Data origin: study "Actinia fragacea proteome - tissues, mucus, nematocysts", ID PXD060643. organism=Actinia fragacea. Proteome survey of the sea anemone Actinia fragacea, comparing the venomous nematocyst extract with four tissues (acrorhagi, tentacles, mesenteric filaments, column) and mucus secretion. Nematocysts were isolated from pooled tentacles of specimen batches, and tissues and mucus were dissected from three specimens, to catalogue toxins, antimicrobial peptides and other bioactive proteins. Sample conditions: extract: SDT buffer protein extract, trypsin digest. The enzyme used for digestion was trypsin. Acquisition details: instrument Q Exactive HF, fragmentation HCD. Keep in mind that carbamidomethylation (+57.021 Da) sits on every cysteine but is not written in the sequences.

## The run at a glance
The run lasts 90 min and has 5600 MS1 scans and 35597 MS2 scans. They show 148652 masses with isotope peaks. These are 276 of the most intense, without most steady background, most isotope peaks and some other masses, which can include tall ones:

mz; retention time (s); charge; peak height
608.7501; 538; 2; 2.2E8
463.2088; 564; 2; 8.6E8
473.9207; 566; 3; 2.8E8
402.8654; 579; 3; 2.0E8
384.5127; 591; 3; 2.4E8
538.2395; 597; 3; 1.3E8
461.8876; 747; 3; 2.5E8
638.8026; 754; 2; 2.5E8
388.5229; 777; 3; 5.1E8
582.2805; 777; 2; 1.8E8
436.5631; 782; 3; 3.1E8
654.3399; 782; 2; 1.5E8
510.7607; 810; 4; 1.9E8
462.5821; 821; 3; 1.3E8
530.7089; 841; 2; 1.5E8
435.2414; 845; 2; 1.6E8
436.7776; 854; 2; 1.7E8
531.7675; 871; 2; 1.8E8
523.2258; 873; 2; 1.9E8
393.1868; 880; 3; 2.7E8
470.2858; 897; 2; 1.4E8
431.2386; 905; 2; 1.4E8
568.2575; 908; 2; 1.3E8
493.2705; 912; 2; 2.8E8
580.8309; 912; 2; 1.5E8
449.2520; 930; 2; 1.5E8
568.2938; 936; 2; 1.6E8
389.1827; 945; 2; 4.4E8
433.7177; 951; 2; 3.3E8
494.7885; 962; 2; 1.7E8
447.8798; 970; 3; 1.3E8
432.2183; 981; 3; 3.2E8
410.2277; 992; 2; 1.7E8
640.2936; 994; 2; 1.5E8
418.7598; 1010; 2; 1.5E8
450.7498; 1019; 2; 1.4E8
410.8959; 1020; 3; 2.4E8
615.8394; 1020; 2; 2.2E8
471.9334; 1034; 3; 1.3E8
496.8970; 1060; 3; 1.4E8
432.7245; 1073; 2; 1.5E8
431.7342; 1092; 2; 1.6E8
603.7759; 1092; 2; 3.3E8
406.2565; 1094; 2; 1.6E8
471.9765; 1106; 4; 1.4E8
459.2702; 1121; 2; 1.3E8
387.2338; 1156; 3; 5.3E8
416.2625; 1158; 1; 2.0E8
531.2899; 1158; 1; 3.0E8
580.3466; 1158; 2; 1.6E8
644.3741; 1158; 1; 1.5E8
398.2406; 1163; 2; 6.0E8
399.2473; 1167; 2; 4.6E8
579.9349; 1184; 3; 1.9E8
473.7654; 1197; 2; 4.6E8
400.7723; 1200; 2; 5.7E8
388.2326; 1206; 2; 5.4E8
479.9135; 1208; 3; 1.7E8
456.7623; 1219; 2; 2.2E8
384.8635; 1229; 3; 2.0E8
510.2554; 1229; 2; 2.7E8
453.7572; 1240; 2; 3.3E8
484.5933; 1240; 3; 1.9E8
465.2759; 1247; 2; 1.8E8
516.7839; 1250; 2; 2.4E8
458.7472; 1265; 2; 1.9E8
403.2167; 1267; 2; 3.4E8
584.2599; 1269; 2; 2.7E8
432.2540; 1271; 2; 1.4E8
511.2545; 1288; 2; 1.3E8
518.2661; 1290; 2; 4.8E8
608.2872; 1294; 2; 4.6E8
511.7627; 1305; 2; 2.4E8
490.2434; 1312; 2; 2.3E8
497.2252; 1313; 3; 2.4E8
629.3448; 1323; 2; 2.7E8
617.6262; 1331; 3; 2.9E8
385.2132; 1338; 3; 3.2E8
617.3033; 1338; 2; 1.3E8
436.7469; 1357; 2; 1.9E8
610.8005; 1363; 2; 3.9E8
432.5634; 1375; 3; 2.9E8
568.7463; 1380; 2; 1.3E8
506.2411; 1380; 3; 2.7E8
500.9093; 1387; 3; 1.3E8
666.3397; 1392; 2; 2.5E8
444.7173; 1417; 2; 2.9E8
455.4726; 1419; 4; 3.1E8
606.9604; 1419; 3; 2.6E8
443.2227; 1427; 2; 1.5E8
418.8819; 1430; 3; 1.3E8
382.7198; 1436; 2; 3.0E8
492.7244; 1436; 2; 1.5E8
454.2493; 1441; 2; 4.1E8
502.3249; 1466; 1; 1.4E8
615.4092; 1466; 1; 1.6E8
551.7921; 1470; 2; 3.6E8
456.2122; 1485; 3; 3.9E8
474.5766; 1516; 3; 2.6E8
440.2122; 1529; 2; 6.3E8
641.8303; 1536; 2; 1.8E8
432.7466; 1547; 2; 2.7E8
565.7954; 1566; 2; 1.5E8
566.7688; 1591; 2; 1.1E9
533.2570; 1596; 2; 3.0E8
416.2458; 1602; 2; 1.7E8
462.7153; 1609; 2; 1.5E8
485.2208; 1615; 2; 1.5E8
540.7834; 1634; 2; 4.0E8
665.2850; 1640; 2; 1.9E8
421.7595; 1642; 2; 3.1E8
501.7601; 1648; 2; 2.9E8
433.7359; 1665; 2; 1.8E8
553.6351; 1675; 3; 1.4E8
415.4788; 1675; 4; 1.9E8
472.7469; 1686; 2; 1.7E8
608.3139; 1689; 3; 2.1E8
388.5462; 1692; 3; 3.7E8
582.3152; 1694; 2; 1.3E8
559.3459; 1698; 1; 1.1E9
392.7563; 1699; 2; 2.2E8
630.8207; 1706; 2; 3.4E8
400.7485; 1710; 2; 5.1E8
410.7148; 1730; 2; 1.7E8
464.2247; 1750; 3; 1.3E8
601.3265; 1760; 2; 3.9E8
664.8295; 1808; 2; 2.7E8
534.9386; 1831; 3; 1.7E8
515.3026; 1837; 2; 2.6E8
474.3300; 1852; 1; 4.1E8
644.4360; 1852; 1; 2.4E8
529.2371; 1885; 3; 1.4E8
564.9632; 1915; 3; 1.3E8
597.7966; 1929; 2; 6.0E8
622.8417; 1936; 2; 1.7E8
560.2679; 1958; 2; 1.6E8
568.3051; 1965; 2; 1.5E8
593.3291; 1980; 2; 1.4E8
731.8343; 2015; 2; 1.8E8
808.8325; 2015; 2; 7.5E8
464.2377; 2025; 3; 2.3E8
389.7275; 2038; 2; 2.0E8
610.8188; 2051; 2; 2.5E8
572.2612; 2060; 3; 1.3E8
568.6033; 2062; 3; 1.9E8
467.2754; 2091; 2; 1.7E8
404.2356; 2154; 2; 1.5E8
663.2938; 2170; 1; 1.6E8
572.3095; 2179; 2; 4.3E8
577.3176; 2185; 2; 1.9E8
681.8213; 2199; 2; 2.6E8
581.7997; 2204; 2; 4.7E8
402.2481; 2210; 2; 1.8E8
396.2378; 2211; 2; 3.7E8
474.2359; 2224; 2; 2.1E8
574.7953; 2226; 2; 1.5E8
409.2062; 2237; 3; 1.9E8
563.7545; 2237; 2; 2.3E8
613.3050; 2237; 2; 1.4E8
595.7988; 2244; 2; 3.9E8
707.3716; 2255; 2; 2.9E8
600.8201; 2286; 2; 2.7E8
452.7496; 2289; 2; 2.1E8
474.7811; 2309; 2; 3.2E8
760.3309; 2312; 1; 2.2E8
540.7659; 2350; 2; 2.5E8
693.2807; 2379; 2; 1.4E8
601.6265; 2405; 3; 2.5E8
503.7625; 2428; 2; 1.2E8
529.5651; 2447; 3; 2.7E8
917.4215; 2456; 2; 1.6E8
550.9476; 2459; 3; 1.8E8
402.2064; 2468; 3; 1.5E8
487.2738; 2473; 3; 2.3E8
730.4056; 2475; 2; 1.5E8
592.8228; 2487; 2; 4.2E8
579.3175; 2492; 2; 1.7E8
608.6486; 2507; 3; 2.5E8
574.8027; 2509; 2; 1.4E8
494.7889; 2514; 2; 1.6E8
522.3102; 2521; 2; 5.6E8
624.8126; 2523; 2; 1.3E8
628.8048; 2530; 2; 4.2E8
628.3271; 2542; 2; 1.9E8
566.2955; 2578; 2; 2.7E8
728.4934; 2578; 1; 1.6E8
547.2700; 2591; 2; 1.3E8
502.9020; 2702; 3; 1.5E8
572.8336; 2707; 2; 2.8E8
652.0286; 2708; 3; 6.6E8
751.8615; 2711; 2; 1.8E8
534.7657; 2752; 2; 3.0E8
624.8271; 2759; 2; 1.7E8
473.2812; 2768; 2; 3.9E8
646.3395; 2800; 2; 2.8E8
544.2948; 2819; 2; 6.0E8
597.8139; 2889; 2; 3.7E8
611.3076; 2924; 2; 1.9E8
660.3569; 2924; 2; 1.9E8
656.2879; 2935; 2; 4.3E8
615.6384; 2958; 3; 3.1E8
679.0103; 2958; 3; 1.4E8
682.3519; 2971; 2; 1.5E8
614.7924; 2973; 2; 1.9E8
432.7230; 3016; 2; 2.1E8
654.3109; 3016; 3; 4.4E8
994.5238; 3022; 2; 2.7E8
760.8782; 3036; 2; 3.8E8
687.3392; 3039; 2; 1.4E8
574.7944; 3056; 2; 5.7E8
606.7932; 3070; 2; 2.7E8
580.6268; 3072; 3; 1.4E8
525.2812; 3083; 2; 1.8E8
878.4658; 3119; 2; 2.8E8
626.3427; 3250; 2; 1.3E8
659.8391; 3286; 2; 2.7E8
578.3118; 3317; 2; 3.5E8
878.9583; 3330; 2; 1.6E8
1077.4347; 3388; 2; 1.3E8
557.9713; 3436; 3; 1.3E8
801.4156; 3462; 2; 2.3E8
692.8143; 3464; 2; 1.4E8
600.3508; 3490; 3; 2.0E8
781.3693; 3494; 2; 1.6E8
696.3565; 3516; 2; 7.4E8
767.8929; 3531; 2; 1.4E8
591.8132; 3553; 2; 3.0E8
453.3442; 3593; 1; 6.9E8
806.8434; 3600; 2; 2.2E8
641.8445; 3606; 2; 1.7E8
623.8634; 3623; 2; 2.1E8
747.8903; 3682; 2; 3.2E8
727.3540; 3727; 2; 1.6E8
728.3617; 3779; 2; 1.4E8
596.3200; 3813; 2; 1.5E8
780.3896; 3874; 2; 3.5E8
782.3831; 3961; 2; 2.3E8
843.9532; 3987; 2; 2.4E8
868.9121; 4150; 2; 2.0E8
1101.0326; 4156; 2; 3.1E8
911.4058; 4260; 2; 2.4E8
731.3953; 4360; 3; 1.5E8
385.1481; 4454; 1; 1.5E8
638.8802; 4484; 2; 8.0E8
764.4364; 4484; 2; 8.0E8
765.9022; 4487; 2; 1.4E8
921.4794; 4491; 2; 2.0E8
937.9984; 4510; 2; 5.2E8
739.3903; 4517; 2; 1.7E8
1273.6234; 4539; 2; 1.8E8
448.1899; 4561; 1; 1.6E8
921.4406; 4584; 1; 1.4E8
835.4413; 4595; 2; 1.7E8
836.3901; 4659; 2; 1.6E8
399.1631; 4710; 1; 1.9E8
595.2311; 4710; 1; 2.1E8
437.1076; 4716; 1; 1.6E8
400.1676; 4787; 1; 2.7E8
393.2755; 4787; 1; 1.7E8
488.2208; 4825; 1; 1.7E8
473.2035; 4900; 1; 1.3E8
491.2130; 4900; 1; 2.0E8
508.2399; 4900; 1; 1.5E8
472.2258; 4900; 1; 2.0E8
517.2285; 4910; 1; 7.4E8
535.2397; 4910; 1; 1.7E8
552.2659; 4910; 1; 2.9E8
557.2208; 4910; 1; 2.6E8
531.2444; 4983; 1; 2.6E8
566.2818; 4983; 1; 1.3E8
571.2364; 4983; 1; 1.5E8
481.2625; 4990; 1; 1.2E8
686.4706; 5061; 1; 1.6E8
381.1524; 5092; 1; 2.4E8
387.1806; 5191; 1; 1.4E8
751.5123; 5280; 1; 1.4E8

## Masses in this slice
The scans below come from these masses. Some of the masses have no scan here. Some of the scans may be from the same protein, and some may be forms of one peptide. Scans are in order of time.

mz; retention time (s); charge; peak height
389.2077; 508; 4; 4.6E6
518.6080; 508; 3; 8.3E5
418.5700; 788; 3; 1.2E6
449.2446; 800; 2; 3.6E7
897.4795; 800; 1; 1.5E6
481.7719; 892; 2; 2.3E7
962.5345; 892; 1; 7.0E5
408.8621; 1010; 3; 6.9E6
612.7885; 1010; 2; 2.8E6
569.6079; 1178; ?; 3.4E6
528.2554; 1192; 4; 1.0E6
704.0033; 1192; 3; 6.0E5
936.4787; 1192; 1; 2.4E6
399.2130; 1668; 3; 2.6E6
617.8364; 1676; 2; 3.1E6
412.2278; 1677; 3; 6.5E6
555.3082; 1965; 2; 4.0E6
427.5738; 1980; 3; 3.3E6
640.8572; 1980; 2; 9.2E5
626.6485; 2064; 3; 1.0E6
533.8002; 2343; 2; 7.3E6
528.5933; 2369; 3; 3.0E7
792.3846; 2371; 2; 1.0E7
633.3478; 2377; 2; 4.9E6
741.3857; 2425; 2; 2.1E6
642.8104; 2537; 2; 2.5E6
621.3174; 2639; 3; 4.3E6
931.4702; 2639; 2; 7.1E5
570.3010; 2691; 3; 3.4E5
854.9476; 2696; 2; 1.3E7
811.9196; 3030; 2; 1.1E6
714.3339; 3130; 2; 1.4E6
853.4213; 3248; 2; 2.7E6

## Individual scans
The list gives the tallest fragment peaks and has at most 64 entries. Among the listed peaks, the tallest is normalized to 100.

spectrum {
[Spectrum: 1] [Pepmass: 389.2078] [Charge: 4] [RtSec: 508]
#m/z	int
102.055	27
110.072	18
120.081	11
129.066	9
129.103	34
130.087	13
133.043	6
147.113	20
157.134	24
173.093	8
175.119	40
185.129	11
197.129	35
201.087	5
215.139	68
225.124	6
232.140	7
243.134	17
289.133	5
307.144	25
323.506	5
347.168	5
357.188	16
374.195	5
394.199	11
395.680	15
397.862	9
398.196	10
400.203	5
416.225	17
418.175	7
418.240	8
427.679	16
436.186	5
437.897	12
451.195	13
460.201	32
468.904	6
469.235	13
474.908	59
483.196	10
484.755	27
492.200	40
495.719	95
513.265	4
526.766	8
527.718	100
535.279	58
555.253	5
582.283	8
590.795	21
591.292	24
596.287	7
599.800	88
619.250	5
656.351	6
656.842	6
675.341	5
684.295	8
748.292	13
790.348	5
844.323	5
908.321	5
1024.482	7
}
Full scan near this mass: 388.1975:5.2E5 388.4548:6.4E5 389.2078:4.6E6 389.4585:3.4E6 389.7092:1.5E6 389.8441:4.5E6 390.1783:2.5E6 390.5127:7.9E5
Candidate sequences:
1) IEIETHRQEKDR	very high, 99%
Assigned peaks:
ion	m/z
Imm-E	102.06
Imm-H	110.07
y1	175.12
a2	215.14
b2-H2O	225.12
b2	243.13
y7+++	323.51
y8+++	357.19
y9+++	400.20
y6++	416.23
y3	418.24
y10+++	437.90
y7++	484.76
y8-NH3++	526.77
y8++	535.28
y9-H2O++	590.80
y9-NH3++	591.29
y9++	599.80
y5	675.34

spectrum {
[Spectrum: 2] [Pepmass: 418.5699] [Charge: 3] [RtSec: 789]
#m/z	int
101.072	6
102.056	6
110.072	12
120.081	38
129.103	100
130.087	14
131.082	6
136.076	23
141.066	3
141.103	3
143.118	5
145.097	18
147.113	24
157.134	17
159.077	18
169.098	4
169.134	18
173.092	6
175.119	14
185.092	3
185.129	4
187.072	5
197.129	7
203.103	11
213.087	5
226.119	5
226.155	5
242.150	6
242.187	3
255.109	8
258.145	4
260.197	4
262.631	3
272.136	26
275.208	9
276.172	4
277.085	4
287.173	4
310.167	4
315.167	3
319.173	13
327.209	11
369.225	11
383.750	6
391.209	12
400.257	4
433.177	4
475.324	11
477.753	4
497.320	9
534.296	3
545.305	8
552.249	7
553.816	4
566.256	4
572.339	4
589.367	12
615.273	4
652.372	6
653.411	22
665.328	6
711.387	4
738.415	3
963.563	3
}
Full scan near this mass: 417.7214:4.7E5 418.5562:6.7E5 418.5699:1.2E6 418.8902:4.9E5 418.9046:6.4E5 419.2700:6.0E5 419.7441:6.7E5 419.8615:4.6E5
Candidate sequences:
1) FKM[+15.9949]EINSLKK	very high, 99%
Assigned peaks:
ion	m/z
Imm-E	102.06
Imm-F	120.08
y1-H2O	129.10
y1-NH3	130.09
y1	147.11
b3-H2O++	203.10
y2	275.21
b2	276.17
int(INS)	315.17
y4	475.32
y9-NH3++	545.31
b4	552.25
y9++	553.82
y5-NH3	572.34
y5	589.37
b5	665.33

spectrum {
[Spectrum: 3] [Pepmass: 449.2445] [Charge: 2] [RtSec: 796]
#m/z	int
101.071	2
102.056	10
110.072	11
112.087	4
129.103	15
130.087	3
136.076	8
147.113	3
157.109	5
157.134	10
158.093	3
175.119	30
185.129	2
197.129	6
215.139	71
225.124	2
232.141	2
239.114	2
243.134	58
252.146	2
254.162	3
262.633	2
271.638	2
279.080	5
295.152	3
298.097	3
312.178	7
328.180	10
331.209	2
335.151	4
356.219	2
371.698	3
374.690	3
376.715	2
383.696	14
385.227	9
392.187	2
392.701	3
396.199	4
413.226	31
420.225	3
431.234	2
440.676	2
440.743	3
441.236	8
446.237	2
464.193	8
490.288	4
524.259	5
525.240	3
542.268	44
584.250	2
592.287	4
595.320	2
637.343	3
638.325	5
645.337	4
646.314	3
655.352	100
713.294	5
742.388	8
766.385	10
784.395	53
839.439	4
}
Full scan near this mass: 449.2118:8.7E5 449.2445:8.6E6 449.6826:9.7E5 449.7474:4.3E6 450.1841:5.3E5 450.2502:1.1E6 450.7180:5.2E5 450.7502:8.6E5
Compared with scan 1, the neutral mass is about 656.33 Da lighter. Recurring here: scan 1's b2 and y1. Shifted by that mass, divided by the ion's charge: scan 1's y9++ to 271.64 (y4++ here).
Candidate sequences:
1) IEIETHR	very high, 99%
Assigned peaks:
ion	m/z
Imm-E	102.06
Imm-H	110.07
Imm-R-NH3	112.09
y1-H2O	157.11
y1-NH3	158.09
y1	175.12
a2	215.14
b2-H2O	225.12
int(TH)	239.11
b2	243.13
y4-H2O++	262.63
y4++	271.64
y2-NH3	295.15
y2	312.18
y5++	328.18
b3	356.22
y6-H2O++	383.70
y6++	392.70
y3-NH3	396.20
y3	413.23
y4-H2O	524.26
y4-NH3	525.24
y4	542.27
y5-H2O	637.34
y5-NH3	638.33
y5	655.35
y6-H2O	766.39
y6	784.40

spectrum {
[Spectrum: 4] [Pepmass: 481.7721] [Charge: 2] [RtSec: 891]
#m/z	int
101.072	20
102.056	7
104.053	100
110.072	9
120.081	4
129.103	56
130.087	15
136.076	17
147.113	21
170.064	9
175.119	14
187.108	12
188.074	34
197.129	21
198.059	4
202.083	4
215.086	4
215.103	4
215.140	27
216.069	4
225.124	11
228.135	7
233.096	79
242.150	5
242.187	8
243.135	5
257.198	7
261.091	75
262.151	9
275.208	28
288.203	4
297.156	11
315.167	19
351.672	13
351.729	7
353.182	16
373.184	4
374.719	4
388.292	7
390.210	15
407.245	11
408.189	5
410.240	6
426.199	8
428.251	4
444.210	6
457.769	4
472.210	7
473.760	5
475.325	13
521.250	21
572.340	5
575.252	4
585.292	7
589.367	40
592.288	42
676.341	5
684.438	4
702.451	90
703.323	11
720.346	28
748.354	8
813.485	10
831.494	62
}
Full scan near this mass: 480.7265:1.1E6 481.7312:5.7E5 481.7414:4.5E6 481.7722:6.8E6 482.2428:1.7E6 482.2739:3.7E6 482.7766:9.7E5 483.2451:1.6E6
Against scan 2, the neutral mass is about 291.16 Da lighter. Recurring here: scan 2's y1, y2, y4 and y5. Shifted by that mass: that scan's b4 to 261.09 (b2 here).
Candidate sequences:
1) MEINSLKK	very high, 99%
Assigned peaks:
ion	m/z
Imm-E	102.06
Imm-M	104.05
y1-H2O	129.10
y1-NH3	130.09
y1	147.11
int(NS)	202.08
int(EI-CO)	215.14
int(EI-H2O)	225.12
int(IN)	228.14
a2	233.10
int(LK)	242.19
int(EI)	243.14
y2-H2O	257.20
b2	261.09
y2	275.21
int(INS-H2O)	297.16
int(INS)	315.17
y6++	351.73
y3	388.29
y7-H2O++	407.25
int(INSL)	428.25
int(EINS)	444.21
y4	475.33
y5-NH3	572.34
b5	575.25
y5	589.37
y6-H2O	684.44
y6	702.45
y7-H2O	813.49
y7	831.49

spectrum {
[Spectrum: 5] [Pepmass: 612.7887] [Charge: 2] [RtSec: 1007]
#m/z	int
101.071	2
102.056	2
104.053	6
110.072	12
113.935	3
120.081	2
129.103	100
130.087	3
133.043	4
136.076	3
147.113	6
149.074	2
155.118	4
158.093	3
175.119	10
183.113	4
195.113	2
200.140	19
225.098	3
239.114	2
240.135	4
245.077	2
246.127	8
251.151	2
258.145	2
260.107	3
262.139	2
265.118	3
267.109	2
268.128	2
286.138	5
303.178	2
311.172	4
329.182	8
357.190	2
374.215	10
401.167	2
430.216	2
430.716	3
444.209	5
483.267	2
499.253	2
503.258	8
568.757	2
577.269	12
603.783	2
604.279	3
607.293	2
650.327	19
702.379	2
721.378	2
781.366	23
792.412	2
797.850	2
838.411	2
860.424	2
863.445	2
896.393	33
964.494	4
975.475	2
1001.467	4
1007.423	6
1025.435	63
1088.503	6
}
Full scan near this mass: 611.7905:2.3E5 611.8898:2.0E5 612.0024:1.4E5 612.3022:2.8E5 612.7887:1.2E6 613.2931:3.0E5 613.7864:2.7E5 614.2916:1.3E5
Candidate sequences:
1) AKEDMFEAQR	very high, 99%
Assigned peaks:
ion	m/z
Imm-Q	101.07
Imm-E	102.06
Imm-M	104.05
Imm-F	120.08
y1-NH3	158.09
y1	175.12
b2-NH3	183.11
b2	200.14
int(KE-H2O)	240.14
int(ED)	245.08
int(KE)	258.15
y2	303.18
b3-H2O	311.17
b3	329.18
y3-NH3	357.19
y3	374.22
b4	444.21
y4	503.26
y9-NH3++	568.76
y9++	577.27
p-H2O++	603.78
p-NH3++	604.28
y5	650.33
y6	781.37
y7	896.39
y8-H2O	1007.42
y8	1025.44

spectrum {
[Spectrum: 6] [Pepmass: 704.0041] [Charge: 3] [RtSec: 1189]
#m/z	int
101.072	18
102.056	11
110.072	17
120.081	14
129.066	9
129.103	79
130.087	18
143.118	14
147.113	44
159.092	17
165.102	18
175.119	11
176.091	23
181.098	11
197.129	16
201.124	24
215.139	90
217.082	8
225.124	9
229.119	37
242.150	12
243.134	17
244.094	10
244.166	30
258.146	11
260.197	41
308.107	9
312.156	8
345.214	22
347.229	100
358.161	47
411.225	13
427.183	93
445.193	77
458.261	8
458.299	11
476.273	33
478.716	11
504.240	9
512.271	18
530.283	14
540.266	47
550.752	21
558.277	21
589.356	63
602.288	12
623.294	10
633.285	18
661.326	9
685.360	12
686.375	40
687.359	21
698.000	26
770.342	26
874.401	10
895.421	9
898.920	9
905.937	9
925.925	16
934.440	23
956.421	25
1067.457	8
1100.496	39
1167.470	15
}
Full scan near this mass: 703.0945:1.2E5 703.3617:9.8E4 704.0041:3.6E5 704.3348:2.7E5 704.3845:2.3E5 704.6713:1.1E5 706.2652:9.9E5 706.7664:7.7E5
Candidate sequences:
1) EIADKNNQLQWHENNEK	high, 90%
Assigned peaks:
ion	m/z
Imm-Q	101.07
a1	102.06
Imm-H	110.07
y1-H2O	129.10
y1-NH3	130.09
y1	147.11
Imm-W	159.09
a2	215.14
b2-H2O	225.12
b2	243.13
y2-H2O	258.15
y7++	478.72
y4	504.24
b5-NH3	540.27
y15+++	623.29
y5	633.29
p-H2O+++	698.00
y6	770.34
b8-H2O	895.42
y14++	898.92
y15-NH3++	925.93
y15++	934.44
y7	956.42
y8-NH3	1067.46

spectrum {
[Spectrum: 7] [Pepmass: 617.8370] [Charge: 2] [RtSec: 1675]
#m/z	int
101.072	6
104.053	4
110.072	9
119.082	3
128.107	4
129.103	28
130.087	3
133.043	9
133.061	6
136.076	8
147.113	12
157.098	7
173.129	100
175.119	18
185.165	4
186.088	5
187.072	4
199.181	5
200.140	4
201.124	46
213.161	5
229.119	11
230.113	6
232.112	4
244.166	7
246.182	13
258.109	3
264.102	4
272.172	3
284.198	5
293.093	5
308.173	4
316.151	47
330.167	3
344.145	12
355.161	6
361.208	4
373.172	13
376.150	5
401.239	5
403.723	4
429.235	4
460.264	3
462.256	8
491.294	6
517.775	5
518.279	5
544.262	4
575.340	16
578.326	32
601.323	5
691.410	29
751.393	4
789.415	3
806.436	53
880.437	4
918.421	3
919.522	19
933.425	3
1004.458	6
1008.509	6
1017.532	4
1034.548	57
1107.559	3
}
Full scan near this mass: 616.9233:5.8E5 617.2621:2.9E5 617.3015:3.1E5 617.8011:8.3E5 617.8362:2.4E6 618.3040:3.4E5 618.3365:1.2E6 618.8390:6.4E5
Candidate sequences:
1) SIDIDISTSKR	very high, 99%
Assigned peaks:
ion	m/z
a2	173.13
y1	175.12
b2	201.12
int(ID)	229.12
b3	316.15
int(DID)	344.15
a4	401.24
y7++	403.72
b4	429.24
y8++	460.26
y4	491.29
y9++	517.78
y9++ isotope	518.28
b5	544.26
y5	578.33
y6	691.41
y7-NH3	789.42
y7	806.44
y8	919.52
y9	1034.55

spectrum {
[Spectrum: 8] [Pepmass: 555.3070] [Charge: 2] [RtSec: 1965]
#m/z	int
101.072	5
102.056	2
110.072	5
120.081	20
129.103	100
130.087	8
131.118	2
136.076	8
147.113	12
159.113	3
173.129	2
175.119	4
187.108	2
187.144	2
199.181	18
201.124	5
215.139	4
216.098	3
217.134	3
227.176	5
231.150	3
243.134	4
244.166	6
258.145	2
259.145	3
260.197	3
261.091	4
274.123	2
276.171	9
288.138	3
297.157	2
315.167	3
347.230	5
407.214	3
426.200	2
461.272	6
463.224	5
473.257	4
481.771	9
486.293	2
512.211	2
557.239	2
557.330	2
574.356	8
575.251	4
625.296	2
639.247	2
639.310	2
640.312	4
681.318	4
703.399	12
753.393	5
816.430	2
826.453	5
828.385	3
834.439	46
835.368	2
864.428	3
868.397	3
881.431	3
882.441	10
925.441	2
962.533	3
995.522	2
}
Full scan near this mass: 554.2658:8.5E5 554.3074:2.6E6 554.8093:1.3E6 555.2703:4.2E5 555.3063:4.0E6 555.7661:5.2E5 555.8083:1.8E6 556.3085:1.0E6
Compared with scan 2, this peptide measures about 144.09 Da lighter. The peaks in common include scan 2's b2 and y1. Shifted by that mass, divided by the ion's charge: that scan's y9++ to 481.77 (y8++ here).
Candidate sequences:
1) FKMEINSLK	very high, 99%
Assigned peaks:
ion	m/z
Imm-E	102.06
Imm-F	120.08
y1-H2O	129.10
y1-NH3	130.09
y1	147.11
b2-NH3	259.15
y2	260.20
b2	276.17
int(INS-H2O)	297.16
int(INS)	315.17
y3	347.23
b3	407.21
y4	461.27
y8-NH3++	473.26
y8++	481.77
y5-NH3	557.33
y5	574.36
y6	703.40
y7-H2O	816.43
y7	834.44
y8	962.53

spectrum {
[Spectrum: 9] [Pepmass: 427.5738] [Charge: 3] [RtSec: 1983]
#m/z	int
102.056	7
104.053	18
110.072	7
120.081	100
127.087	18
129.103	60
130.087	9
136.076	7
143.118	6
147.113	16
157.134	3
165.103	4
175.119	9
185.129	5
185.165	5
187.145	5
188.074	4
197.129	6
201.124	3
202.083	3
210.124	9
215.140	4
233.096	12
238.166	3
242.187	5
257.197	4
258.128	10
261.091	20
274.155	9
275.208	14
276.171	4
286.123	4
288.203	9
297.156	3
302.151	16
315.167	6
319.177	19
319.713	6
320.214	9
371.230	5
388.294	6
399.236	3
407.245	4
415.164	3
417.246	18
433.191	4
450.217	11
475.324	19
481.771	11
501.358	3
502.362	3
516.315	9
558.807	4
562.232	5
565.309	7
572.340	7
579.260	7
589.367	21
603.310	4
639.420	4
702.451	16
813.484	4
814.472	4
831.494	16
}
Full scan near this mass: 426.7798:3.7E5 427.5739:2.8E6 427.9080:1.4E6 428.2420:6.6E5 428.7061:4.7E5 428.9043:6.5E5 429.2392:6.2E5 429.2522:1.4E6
Compared with scan 2, the neutral mass is about 27.01 Da heavier. Shared peaks include scan 2's y1, y2, y4 and y5. Moved by the same mass: that scan's b4 to 579.26.
Candidate sequences:
1) [+43.0058]-FKMEINSLKK	high, 90%
Assigned peaks:
ion	m/z
Imm-E	102.06
Imm-M	104.05
Imm-F	120.08
y1-H2O	129.10
y1-NH3	130.09
y1	147.11
int(SL)	201.12
int(NS)	202.08
int(ME-CO)	233.10
y4++	238.17
int(LK)	242.19
y2-H2O	257.20
int(ME)	261.09
y2	275.21
int(INS-H2O)	297.16
b2-NH3	302.15
int(INS)	315.17
b2	319.18
y3	388.29
y7-H2O++	407.25
b3-NH3	433.19
b3	450.22
y4	475.32
y8++	481.77
b4-NH3	562.23
y5-NH3	572.34
b4	579.26
y5	589.37
y6	702.45
y7-H2O	813.48
y7-NH3	814.47
y7	831.49

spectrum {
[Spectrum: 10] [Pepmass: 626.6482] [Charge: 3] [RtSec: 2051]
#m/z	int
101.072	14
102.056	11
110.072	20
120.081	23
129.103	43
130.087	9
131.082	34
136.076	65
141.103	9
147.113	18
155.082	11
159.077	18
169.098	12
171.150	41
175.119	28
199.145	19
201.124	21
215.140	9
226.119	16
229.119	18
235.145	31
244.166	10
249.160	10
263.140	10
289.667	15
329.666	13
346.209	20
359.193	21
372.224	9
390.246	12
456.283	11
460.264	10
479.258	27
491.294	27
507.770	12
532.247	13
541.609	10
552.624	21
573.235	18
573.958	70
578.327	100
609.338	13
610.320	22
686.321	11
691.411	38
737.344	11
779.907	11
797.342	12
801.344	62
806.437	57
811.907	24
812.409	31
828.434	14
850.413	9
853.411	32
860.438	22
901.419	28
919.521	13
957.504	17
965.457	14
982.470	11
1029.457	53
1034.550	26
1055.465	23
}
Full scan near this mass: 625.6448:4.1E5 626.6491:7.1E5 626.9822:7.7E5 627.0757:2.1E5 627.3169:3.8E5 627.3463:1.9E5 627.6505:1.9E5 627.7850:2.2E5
Relative to scan 7, the neutral mass is about 643.26 Da heavier. Shared peaks include scan 7's y1, y4, y5, y6, y7, y8, y8++ and y9.
Candidate sequences:
1) SAPPSGM[+15.9949]SIDIDISTSKR	moderate, 80%
2) SAPP[+15.9949]SGMSIDIDISTSKR	very low, 15%
Same sequence; the site is what is uncertain.
Assigned peaks, taking the likeliest candidate:
ion	m/z
a2	131.08
b2	159.08
y1	175.12
y5++	289.67
y6++	346.21
y3	390.25
y8++	460.26
y4	491.29
y15+++	541.61
int(PPSGM[+15.9949]S)	573.24
y16+++	573.96
y5	578.33
y6	691.41
y15-CH4SO++	779.91
y7	806.44
y15++	811.91
y15++ isotope	812.41
y16-CH4SO++	828.43
y16++	860.44
y8	919.52
y9	1034.55

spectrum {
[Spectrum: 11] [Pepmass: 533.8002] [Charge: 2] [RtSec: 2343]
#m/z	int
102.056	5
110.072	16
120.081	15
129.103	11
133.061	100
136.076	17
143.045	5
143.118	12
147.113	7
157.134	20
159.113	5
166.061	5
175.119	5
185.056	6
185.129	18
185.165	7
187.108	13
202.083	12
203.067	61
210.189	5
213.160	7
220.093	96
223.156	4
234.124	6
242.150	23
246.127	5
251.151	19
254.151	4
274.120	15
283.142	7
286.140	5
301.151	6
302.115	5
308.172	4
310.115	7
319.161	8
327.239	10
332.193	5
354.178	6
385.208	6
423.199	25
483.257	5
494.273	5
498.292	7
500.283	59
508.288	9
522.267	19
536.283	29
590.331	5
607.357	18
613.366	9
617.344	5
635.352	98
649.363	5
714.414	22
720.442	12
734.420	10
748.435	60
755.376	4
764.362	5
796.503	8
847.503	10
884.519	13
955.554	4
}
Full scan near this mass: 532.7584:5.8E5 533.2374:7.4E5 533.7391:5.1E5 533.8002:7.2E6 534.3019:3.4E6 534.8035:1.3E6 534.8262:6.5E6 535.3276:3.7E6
Candidate sequences:
1) LHGDLVIVSN	very high, 99%
Assigned peaks:
ion	m/z
Imm-H	110.07
y1	133.06
int(VS-CO)	159.11
int(LV-CO)	185.17
int(VS)	187.11
y2-H2O	202.08
y2-NH3	203.07
int(LV)	213.16
y2	220.09
a2	223.16
b2	251.15
int(GDL)	286.14
y3-H2O	301.15
b3	308.17
int(HGD)	310.12
y3	319.16
int(GDLV)	385.21
b4	423.20
a5	508.29
b5	536.28
a6	607.36
b6-H2O	617.34
b6	635.35
a7	720.44
b7	748.44
b8	847.50

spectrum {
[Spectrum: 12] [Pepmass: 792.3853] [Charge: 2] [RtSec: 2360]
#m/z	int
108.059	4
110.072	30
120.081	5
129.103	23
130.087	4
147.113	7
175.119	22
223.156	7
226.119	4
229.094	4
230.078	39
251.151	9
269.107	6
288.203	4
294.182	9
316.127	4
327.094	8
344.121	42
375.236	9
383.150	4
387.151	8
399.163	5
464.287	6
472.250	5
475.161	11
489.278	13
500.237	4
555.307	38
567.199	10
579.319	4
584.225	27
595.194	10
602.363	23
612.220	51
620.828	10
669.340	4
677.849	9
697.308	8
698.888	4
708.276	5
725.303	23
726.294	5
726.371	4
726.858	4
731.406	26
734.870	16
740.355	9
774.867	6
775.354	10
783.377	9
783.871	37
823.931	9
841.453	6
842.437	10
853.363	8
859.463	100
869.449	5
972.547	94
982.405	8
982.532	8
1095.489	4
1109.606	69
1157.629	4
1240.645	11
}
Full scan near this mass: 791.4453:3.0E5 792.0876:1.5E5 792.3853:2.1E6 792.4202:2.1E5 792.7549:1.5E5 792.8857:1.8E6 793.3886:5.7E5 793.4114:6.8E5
Candidate sequences:
1) DNNMHIQELNSLR	very high, 99%
Assigned peaks:
ion	m/z
Imm-H	110.07
y1	175.12
int(HI-CO)	223.16
int(NN)	229.09
b2	230.08
int(HI)	251.15
int(MH)	269.11
y2	288.20
a3	316.13
b3-NH3	327.09
b3	344.12
y3	375.24
int(NMH)	383.15
y4-NH3	472.25
b4	475.16
y4	489.28
y9++	555.31
a5	584.23
b5-NH3	595.19
y5	602.36
b5	612.22
y10++	620.83
y11-NH3++	669.34
y11++	677.85
a6	697.31
b6-NH3	708.28
b6	725.30
y6	731.41
y12++	734.87
p-H2O++	783.38
p-NH3++	783.87
y7-H2O	841.45
y7-NH3	842.44
b7	853.36
y7	859.46
y8	972.55
b8	982.41
b9	1095.49
y9	1109.61
y10	1240.65

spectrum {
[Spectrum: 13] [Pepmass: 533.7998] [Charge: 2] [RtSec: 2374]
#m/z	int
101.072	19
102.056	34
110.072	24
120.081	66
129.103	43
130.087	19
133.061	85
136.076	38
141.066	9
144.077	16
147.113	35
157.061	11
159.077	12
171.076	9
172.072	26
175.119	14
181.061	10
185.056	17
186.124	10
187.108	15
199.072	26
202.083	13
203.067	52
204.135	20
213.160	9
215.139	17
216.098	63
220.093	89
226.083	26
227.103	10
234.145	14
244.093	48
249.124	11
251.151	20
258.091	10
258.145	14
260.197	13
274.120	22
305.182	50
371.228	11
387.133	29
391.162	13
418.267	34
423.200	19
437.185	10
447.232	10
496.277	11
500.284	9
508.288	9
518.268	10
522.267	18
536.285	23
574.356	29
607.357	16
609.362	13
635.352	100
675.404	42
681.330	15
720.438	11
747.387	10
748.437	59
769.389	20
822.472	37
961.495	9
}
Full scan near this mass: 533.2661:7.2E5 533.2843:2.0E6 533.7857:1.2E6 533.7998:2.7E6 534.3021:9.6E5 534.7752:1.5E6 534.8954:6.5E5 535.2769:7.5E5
Same precursor as scan 11. Recurring here: scan 11's b2, b4, b5, b6, b7, y1 and y2.
Candidate sequences:
1) LHGDLVIVSN	very high, 99%
Assigned peaks:
ion	m/z
Imm-H	110.07
y1	133.06
y2-H2O	202.08
y2-NH3	203.07
y2	220.09
b2	251.15
b4	423.20
a5	508.29
b5-H2O	518.27
b5	536.29
a6	607.36
b6	635.35
a7	720.44
b7	748.44

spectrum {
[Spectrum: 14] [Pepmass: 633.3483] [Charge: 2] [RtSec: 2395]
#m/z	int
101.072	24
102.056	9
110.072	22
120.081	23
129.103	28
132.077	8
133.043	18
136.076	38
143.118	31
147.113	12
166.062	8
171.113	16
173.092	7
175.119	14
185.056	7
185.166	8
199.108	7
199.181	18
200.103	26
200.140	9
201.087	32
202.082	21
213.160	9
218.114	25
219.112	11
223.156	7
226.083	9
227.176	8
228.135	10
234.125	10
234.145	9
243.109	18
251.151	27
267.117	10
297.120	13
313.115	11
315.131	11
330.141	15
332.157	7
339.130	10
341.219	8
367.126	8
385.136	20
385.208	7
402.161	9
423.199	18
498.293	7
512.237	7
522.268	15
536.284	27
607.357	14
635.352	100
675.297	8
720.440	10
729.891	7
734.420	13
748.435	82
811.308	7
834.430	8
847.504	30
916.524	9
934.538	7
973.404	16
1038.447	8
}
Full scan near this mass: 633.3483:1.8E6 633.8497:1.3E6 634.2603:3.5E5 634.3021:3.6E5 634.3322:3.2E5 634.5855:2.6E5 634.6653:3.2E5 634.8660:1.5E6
Relative to scan 11, this peptide measures about 199.10 Da heavier. Recurring here: that scan's b2, b4, b5, b6, b7 and b8. Shifted by that mass: scan 11's y1 to 332.16 (y3 here).
Candidate sequences:
1) LHGDLVIVSNQA	very high, 99%
Assigned peaks:
ion	m/z
Imm-Q	101.07
Imm-H	110.07
y2-H2O	200.10
y2-NH3	201.09
y2	218.11
a2	223.16
b2	251.15
y3-NH3	315.13
int(SNQ)	330.14
y3	332.16
int(GDLV)	385.21
y4-NH3	402.16
b4	423.20
b5	536.28
a6	607.36
b6	635.35
a7	720.44
b7	748.44
b8	847.50
b9-H2O	916.52
b9	934.54

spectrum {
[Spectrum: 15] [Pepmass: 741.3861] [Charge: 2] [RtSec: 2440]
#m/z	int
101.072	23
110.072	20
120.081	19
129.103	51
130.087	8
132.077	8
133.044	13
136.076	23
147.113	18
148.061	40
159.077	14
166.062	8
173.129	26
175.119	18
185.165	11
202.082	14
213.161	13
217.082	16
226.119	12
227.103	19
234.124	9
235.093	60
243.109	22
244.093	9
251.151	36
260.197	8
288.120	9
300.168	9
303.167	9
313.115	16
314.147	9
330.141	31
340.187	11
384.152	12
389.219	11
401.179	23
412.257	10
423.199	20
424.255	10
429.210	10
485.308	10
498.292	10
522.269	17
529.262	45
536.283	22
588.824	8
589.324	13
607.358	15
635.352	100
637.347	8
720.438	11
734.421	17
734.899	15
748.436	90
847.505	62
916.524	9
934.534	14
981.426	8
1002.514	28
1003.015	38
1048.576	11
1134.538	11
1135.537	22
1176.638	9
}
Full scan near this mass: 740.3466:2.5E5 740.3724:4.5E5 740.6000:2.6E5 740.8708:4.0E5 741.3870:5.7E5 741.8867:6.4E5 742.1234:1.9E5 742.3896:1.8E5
Relative to scan 14, the neutral mass is about 216.08 Da heavier. Recurring here: that scan's b2, b4, b5, b6, b7, b8 and b9.
Candidate sequences:
1) LHGDLVIVSNQASE	very high, 99%
Assigned peaks:
ion	m/z
Imm-Q	101.07
Imm-H	110.07
y1	148.06
int(AS)	159.08
int(LV-CO)	185.17
int(SN)	202.08
int(LV)	213.16
y2-H2O	217.08
y2	235.09
int(NQ)	243.11
b2	251.15
y3-H2O	288.12
int(NQA)	314.15
int(SNQ)	330.14
int(SNQA)	401.18
b4	423.20
b8++	424.26
int(VSNQ)	429.21
b5	536.28
b11++	588.82
a6	607.36
b6	635.35
a7	720.44
b7	748.44
b8	847.51
b9-H2O	916.52
b9	934.53
b10	1048.58
b11	1176.64

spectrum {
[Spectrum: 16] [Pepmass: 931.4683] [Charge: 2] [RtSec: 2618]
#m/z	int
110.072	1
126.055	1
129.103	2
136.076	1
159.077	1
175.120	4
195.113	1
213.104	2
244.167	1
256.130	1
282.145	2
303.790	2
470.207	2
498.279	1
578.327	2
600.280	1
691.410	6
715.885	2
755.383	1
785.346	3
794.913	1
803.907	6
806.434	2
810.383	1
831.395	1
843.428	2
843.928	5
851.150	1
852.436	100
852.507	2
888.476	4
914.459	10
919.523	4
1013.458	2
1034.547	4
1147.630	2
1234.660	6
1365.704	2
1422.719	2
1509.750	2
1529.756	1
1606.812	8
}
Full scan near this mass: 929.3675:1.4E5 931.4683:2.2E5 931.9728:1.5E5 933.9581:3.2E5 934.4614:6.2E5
Relative to scan 7, this peptide measures about 627.26 Da heavier. Recurring here: scan 7's y1, y5, y6, y7, y8 and y9.
Candidate sequences:
1) SAPPSGMSIDIDISTSKR	very high, 99%
Assigned peaks:
ion	m/z
b2	159.08
y1	175.12
int(PP)	195.11
b3	256.13
int(PPS)	282.15
int(PPSGM)	470.21
y5	578.33
y6	691.41
y14++	755.38
y15-H2O++	794.91
y15++	803.91
y7	806.43
b9-H2O	810.38
y16-H2O++	843.43
y16-NH3++	843.93
y16++	852.44
y8	919.52
y9	1034.55
y10	1147.63
y11	1234.66
y12	1365.70
y13	1422.72
y14	1509.75
y15	1606.81

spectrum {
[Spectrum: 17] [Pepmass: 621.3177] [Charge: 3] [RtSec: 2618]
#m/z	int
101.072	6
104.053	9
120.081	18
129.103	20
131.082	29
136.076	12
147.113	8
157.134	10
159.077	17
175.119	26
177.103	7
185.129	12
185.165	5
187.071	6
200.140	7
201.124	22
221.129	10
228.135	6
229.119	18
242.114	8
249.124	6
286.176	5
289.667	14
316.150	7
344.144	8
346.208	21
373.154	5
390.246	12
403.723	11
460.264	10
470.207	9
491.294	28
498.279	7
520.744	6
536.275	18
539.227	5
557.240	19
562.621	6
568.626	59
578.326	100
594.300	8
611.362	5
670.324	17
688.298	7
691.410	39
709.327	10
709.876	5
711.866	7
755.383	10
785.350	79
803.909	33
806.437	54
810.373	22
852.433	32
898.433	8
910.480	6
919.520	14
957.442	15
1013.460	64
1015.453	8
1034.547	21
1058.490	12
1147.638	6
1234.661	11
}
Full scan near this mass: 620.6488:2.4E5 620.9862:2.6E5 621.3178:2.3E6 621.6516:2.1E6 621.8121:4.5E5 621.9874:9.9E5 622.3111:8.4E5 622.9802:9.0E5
The same neutral mass as scan 16, in a different charge state and at about the same time. Shared peaks include that scan's y7, y8, y9, y10, y11, y14++, y15++ and y16++.
Candidate sequences:
1) SAPPSGMSIDIDISTSKR	very high, 99%
Assigned peaks:
ion	m/z
Imm-M	104.05
a2	131.08
b2	159.08
y1	175.12
int(SI)	201.12
a3	228.14
int(ID)	229.12
int(PSG)	242.11
y5++	289.67
int(SID)	316.15
int(DID)	344.14
y6++	346.21
int(PSGM)	373.15
y3	390.25
y7++	403.72
y8++	460.26
int(PPSGM)	470.21
y4	491.29
y15+++	536.28
int(PPSGMS)	557.24
y16+++	568.63
y5	578.33
y6	691.41
y13++	711.87
y14++	755.38
y15++	803.91
y7	806.44
y16++	852.43
y8	919.52
y9	1034.55
y10	1147.64
y11	1234.66

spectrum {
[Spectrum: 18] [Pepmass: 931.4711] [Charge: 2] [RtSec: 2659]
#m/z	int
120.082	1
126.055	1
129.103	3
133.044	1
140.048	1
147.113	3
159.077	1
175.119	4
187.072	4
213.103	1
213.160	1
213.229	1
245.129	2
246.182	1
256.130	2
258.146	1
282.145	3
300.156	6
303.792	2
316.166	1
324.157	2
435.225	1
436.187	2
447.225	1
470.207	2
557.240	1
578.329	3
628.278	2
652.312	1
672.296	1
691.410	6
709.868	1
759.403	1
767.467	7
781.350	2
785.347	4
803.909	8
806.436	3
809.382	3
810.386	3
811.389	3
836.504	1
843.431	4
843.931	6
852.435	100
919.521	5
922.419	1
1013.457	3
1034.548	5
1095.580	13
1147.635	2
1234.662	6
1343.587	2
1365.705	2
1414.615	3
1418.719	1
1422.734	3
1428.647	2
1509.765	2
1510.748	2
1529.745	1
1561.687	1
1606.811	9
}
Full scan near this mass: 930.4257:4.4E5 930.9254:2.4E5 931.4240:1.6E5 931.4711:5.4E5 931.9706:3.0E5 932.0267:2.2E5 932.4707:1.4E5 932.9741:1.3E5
Same neutral mass as scan 17, at another charge. The peaks in common include that scan's y6, y7, y8, y9, y10, y11, y15++ and y16++.
Candidate sequences:
1) SAPPSGMSIDIDISTSKR	very high, 99%
Assigned peaks:
ion	m/z
b2	159.08
y1	175.12
b3	256.13
int(PPS)	282.15
int(PPSGM)	470.21
int(PPSGMS)	557.24
y5	578.33
b7	628.28
y6	691.41
y15++	803.91
y7	806.44
b9-H2O	810.39
b9-H2O isotope	811.39
y16-H2O++	843.43
y16-NH3++	843.93
y16++	852.44
y8	919.52
y9	1034.55
y10	1147.64
y11	1234.66
y12	1365.71
y13	1422.73
y14	1509.77
y15	1606.81

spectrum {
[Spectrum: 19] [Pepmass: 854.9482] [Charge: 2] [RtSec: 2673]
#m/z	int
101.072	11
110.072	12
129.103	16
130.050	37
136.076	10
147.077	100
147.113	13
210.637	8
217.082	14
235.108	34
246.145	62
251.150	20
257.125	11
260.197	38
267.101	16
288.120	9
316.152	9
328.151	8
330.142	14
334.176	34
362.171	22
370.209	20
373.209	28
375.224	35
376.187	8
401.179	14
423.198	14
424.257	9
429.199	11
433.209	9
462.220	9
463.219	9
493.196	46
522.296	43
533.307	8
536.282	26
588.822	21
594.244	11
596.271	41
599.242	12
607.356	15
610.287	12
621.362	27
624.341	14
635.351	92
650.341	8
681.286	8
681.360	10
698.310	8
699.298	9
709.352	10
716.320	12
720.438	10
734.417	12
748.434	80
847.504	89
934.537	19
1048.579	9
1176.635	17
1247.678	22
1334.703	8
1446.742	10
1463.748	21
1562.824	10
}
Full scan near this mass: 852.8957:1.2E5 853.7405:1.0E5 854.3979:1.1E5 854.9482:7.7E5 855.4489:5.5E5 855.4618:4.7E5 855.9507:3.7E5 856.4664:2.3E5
Against scan 15, the neutral mass is about 227.12 Da heavier. Recurring here: that scan's b6, b7, b8, b8++, b9, b10, b11 and b11++. Shifted by that mass: scan 15's y2 to 462.22 (y4 here).
Candidate sequences:
1) LHGDLVIVSNQASEVQ	very high, 99%
Assigned peaks:
ion	m/z
Imm-Q	101.07
Imm-H	110.07
y1-NH3	130.05
y1	147.08
int(SE)	217.08
y2	246.15
b2	251.15
int(ASE)	288.12
int(SEV)	316.15
int(SNQ)	330.14
int(SNQA)	401.18
b4	423.20
b8++	424.26
y4	462.22
b5	536.28
b11++	588.82
a6	607.36
b12++	624.34
b6	635.35
a7	720.44
b7	748.43
b8	847.50
b9	934.54
b10	1048.58
b11	1176.64
b12	1247.68
b13	1334.70
b14	1463.75
b15	1562.82

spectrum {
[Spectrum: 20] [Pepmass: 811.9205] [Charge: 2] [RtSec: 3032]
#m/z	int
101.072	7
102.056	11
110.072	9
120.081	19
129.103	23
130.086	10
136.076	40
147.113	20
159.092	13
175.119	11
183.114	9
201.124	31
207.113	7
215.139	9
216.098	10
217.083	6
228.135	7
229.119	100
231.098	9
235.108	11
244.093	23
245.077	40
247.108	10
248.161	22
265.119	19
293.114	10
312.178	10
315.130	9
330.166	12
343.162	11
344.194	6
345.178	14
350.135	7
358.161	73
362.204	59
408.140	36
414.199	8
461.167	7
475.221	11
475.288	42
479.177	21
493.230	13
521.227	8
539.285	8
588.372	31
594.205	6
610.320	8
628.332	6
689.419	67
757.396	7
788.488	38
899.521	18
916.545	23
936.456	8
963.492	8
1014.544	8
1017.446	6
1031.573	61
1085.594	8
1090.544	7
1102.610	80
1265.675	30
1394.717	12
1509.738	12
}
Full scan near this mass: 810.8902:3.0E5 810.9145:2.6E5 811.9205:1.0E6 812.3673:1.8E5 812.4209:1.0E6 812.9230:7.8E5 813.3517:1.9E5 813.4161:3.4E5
Candidate sequences:
1) IDEYADQVTLLNTK	very high, 99%
Assigned peaks:
ion	m/z
Imm-Q	101.07
Imm-E	102.06
y1-H2O	129.10
y1-NH3	130.09
Imm-Y	136.08
y1	147.11
a2	201.12
int(YA-CO)	207.11
int(TL)	215.14
int(NT)	216.10
int(DE-CO)	217.08
int(QV)	228.14
b2	229.12
int(YA)	235.11
int(DQ)	244.09
int(DE)	245.08
y2	248.16
int(EY-CO)	265.12
int(EY)	293.11
int(ADQ)	315.13
a3	330.17
int(DQV)	343.16
y3-H2O	344.19
y3-NH3	345.18
int(YAD)	350.14
b3	358.16
y3	362.20
int(DEY)	408.14
int(ADQV)	414.20
y4	475.29
int(DEYA)	479.18
a4	493.23
b4	521.23
y5	588.37
y6	689.42
y7	788.49
y8-NH3	899.52
y8	916.55
y9-NH3	1014.54
b9-H2O	1017.45
y9	1031.57
y10-NH3	1085.59
y10	1102.61
y11	1265.68
y12	1394.72
y13	1509.74

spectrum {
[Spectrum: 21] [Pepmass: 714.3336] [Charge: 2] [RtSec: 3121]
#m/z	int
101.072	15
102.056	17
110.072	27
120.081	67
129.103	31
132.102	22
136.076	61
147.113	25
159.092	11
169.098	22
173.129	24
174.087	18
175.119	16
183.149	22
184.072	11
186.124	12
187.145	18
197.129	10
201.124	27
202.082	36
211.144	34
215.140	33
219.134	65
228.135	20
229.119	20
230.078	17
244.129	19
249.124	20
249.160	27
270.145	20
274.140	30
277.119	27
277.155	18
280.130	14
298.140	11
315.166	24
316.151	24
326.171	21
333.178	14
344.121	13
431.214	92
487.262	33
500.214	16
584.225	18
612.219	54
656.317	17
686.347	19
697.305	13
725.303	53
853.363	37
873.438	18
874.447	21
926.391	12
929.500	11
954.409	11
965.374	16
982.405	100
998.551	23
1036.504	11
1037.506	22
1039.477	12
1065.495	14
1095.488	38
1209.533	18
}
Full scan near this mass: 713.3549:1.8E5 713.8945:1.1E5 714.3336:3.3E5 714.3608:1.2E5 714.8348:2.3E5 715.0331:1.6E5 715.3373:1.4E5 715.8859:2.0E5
Against scan 12, this peptide measures about 156.10 Da lighter. Shared peaks include scan 12's b2, b3, b5, b6, b7, b8 and b9. Shifted by that mass: that scan's y2 to 132.10 (y1 here), y3 to 219.13 (y2 here), y4 to 333.18 (y3 here).
Candidate sequences:
1) DNNMHIQELNSL	very high, 99%
Assigned peaks:
ion	m/z
Imm-Q	101.07
Imm-E	102.06
Imm-H	110.07
y1	132.10
y2-H2O	201.12
a2	202.08
y2	219.13
b2	230.08
y3-H2O	315.17
y3-NH3	316.15
y3	333.18
b3	344.12
a5	584.23
b5	612.22
a6	697.31
b6	725.30
b7	853.36
a8	954.41
b8-NH3	965.37
b8	982.41
b9	1095.49
b10	1209.53

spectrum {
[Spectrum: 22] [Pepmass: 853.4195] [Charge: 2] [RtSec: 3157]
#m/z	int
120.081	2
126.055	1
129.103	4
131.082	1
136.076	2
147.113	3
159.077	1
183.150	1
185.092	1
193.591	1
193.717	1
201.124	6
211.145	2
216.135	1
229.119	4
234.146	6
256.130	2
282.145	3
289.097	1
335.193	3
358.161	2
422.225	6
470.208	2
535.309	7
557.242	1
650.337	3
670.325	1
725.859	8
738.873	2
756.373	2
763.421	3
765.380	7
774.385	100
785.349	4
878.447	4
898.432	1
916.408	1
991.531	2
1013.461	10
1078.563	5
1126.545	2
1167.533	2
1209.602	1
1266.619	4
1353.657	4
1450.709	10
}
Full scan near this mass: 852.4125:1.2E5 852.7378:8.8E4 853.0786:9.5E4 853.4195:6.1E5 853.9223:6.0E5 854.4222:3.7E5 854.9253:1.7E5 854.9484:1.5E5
Compared with scan 16, this peptide measures about 156.10 Da lighter. Recurring here: that scan's b2 and b3. Moved by the same mass: scan 16's y5 to 422.23 (y4 here), y6 to 535.31 (y5 here), y7 to 650.34 (y6 here), y8 to 763.42 (y7 here), y9 to 878.45 (y8 here).
Candidate sequences:
1) SAPPSGMSIDIDISTSK	very high, 99%
Assigned peaks:
ion	m/z
y1-H2O	129.10
a2	131.08
y1	147.11
b2	159.08
int(PS)	185.09
int(SI)	201.12
y2-H2O	216.14
int(ID)	229.12
y2	234.15
b3	256.13
int(PPS)	282.15
y3	335.19
y4	422.23
int(PPSGM)	470.21
y5	535.31
int(PPSGMS)	557.24
y6	650.34
y14++	725.86
y7	763.42
y15-H2O++	765.38
y15++	774.39
y8	878.45
y9	991.53
y10	1078.56
y11	1209.60
y12	1266.62
y13	1353.66
y14	1450.71

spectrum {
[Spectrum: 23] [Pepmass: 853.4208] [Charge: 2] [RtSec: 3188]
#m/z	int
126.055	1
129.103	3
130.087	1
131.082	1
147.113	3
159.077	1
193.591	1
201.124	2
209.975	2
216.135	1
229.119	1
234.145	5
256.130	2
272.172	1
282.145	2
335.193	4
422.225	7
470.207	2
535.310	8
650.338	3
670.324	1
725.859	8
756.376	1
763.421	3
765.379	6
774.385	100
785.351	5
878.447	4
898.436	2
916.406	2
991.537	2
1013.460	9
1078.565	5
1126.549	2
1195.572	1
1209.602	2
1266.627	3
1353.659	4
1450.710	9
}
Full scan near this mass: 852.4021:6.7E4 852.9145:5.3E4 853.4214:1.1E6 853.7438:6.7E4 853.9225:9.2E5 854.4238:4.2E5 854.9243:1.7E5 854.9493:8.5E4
Same precursor as scan 22. Recurring here: scan 22's y9, y10, y11, y12, y13, y14, y14++ and y15++.
Candidate sequences:
1) SAPPSGMSIDIDISTSK	very high, 99%
Assigned peaks:
ion	m/z
y1-H2O	129.10
y1-NH3	130.09
a2	131.08
y1	147.11
b2	159.08
int(SI)	201.12
y2-H2O	216.14
int(ID)	229.12
y2	234.15
b3	256.13
int(PPS)	282.15
y3	335.19
y4	422.23
int(PPSGM)	470.21
y5	535.31
y6	650.34
y14++	725.86
y7	763.42
y15-H2O++	765.38
y15++	774.39
y8	878.45
y9	991.54
y10	1078.57
y11	1209.60
y12	1266.63
y13	1353.66
y14	1450.71

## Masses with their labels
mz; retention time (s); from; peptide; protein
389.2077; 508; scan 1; IEIETHRQEKDR; Major antigen-like (A0A6P8ILG1)
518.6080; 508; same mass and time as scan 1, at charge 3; IEIETHRQEKDR; Major antigen-like (A0A6P8ILG1)
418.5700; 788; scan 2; FKM[+15.9949]EINSLKK; Major antigen-like (A0A6P8ILG1)
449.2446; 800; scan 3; IEIETHR; Major antigen-like (A0A6P8ILG1)
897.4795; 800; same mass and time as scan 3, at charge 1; IEIETHR; Major antigen-like (A0A6P8ILG1)
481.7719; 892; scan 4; MEINSLKK; Major antigen-like (A0A6P8ILG1)
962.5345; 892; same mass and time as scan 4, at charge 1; MEINSLKK; Major antigen-like (A0A6P8ILG1)
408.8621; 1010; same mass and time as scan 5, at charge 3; AKEDMFEAQR; Major antigen-like (A0A6P8ILG1)
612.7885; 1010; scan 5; AKEDMFEAQR; Major antigen-like (A0A6P8ILG1)
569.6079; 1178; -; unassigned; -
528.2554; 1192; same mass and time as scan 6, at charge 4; EIADKNNQLQWHENNEK; Major antigen-like (A0A6P8ILG1)
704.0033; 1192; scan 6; EIADKNNQLQWHENNEK; Major antigen-like (A0A6P8ILG1)
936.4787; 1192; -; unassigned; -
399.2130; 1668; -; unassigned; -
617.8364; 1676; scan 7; SIDIDISTSKR; Major antigen-like (A0A6P8ILG1)
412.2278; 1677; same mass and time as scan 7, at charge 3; SIDIDISTSKR; Major antigen-like (A0A6P8ILG1)
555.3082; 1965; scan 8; FKMEINSLK; Major antigen-like (A0A6P8ILG1)
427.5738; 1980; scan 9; [+43.0058]-FKMEINSLKK; Major antigen-like (A0A6P8ILG1)
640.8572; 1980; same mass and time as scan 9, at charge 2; [+43.0058]-FKMEINSLKK; Major antigen-like (A0A6P8ILG1)
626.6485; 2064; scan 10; SAPPSGM[+15.9949]SIDIDISTSKR (site uncertain); Major antigen-like (A0A6P8ILG1)
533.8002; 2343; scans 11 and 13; LHGDLVIVSN; Major antigen-like (A0A6P8ILG1)
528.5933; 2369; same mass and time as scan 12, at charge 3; DNNMHIQELNSLR; Major antigen-like (A0A6P8ILG1)
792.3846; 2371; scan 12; DNNMHIQELNSLR; Major antigen-like (A0A6P8ILG1)
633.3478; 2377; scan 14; LHGDLVIVSNQA; Major antigen-like (A0A6P8ILG1)
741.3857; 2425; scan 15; LHGDLVIVSNQASE; Major antigen-like (A0A6P8ILG1)
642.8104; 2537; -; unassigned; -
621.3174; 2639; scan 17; SAPPSGMSIDIDISTSKR; Major antigen-like (A0A6P8ILG1)
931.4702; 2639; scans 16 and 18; SAPPSGMSIDIDISTSKR; Major antigen-like (A0A6P8ILG1)
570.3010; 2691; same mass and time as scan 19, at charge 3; LHGDLVIVSNQASEVQ; Major antigen-like (A0A6P8ILG1)
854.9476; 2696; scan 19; LHGDLVIVSNQASEVQ; Major antigen-like (A0A6P8ILG1)
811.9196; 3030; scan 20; IDEYADQVTLLNTK; Major antigen-like (A0A6P8ILG1)
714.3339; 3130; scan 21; DNNMHIQELNSL; Major antigen-like (A0A6P8ILG1)
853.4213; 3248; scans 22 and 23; SAPPSGMSIDIDISTSK; Major antigen-like (A0A6P8ILG1)

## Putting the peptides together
- Scans 1, 2, 3, 4, 5, 6, 7, 8, 9, 10, 11, 12, 13, 14, 15, 16, 17, 18, 19, 20, 21, 22 and 23: 17 peptides of Major antigen-like (LOC116302485, A0A6P8ILG1, Actinia tenebrosa). These scans cover residues 1741-1753, 1836-1845, 1860-1876, 1896-1909, 1990-1999 and 2006-2051 of its 2835 residues.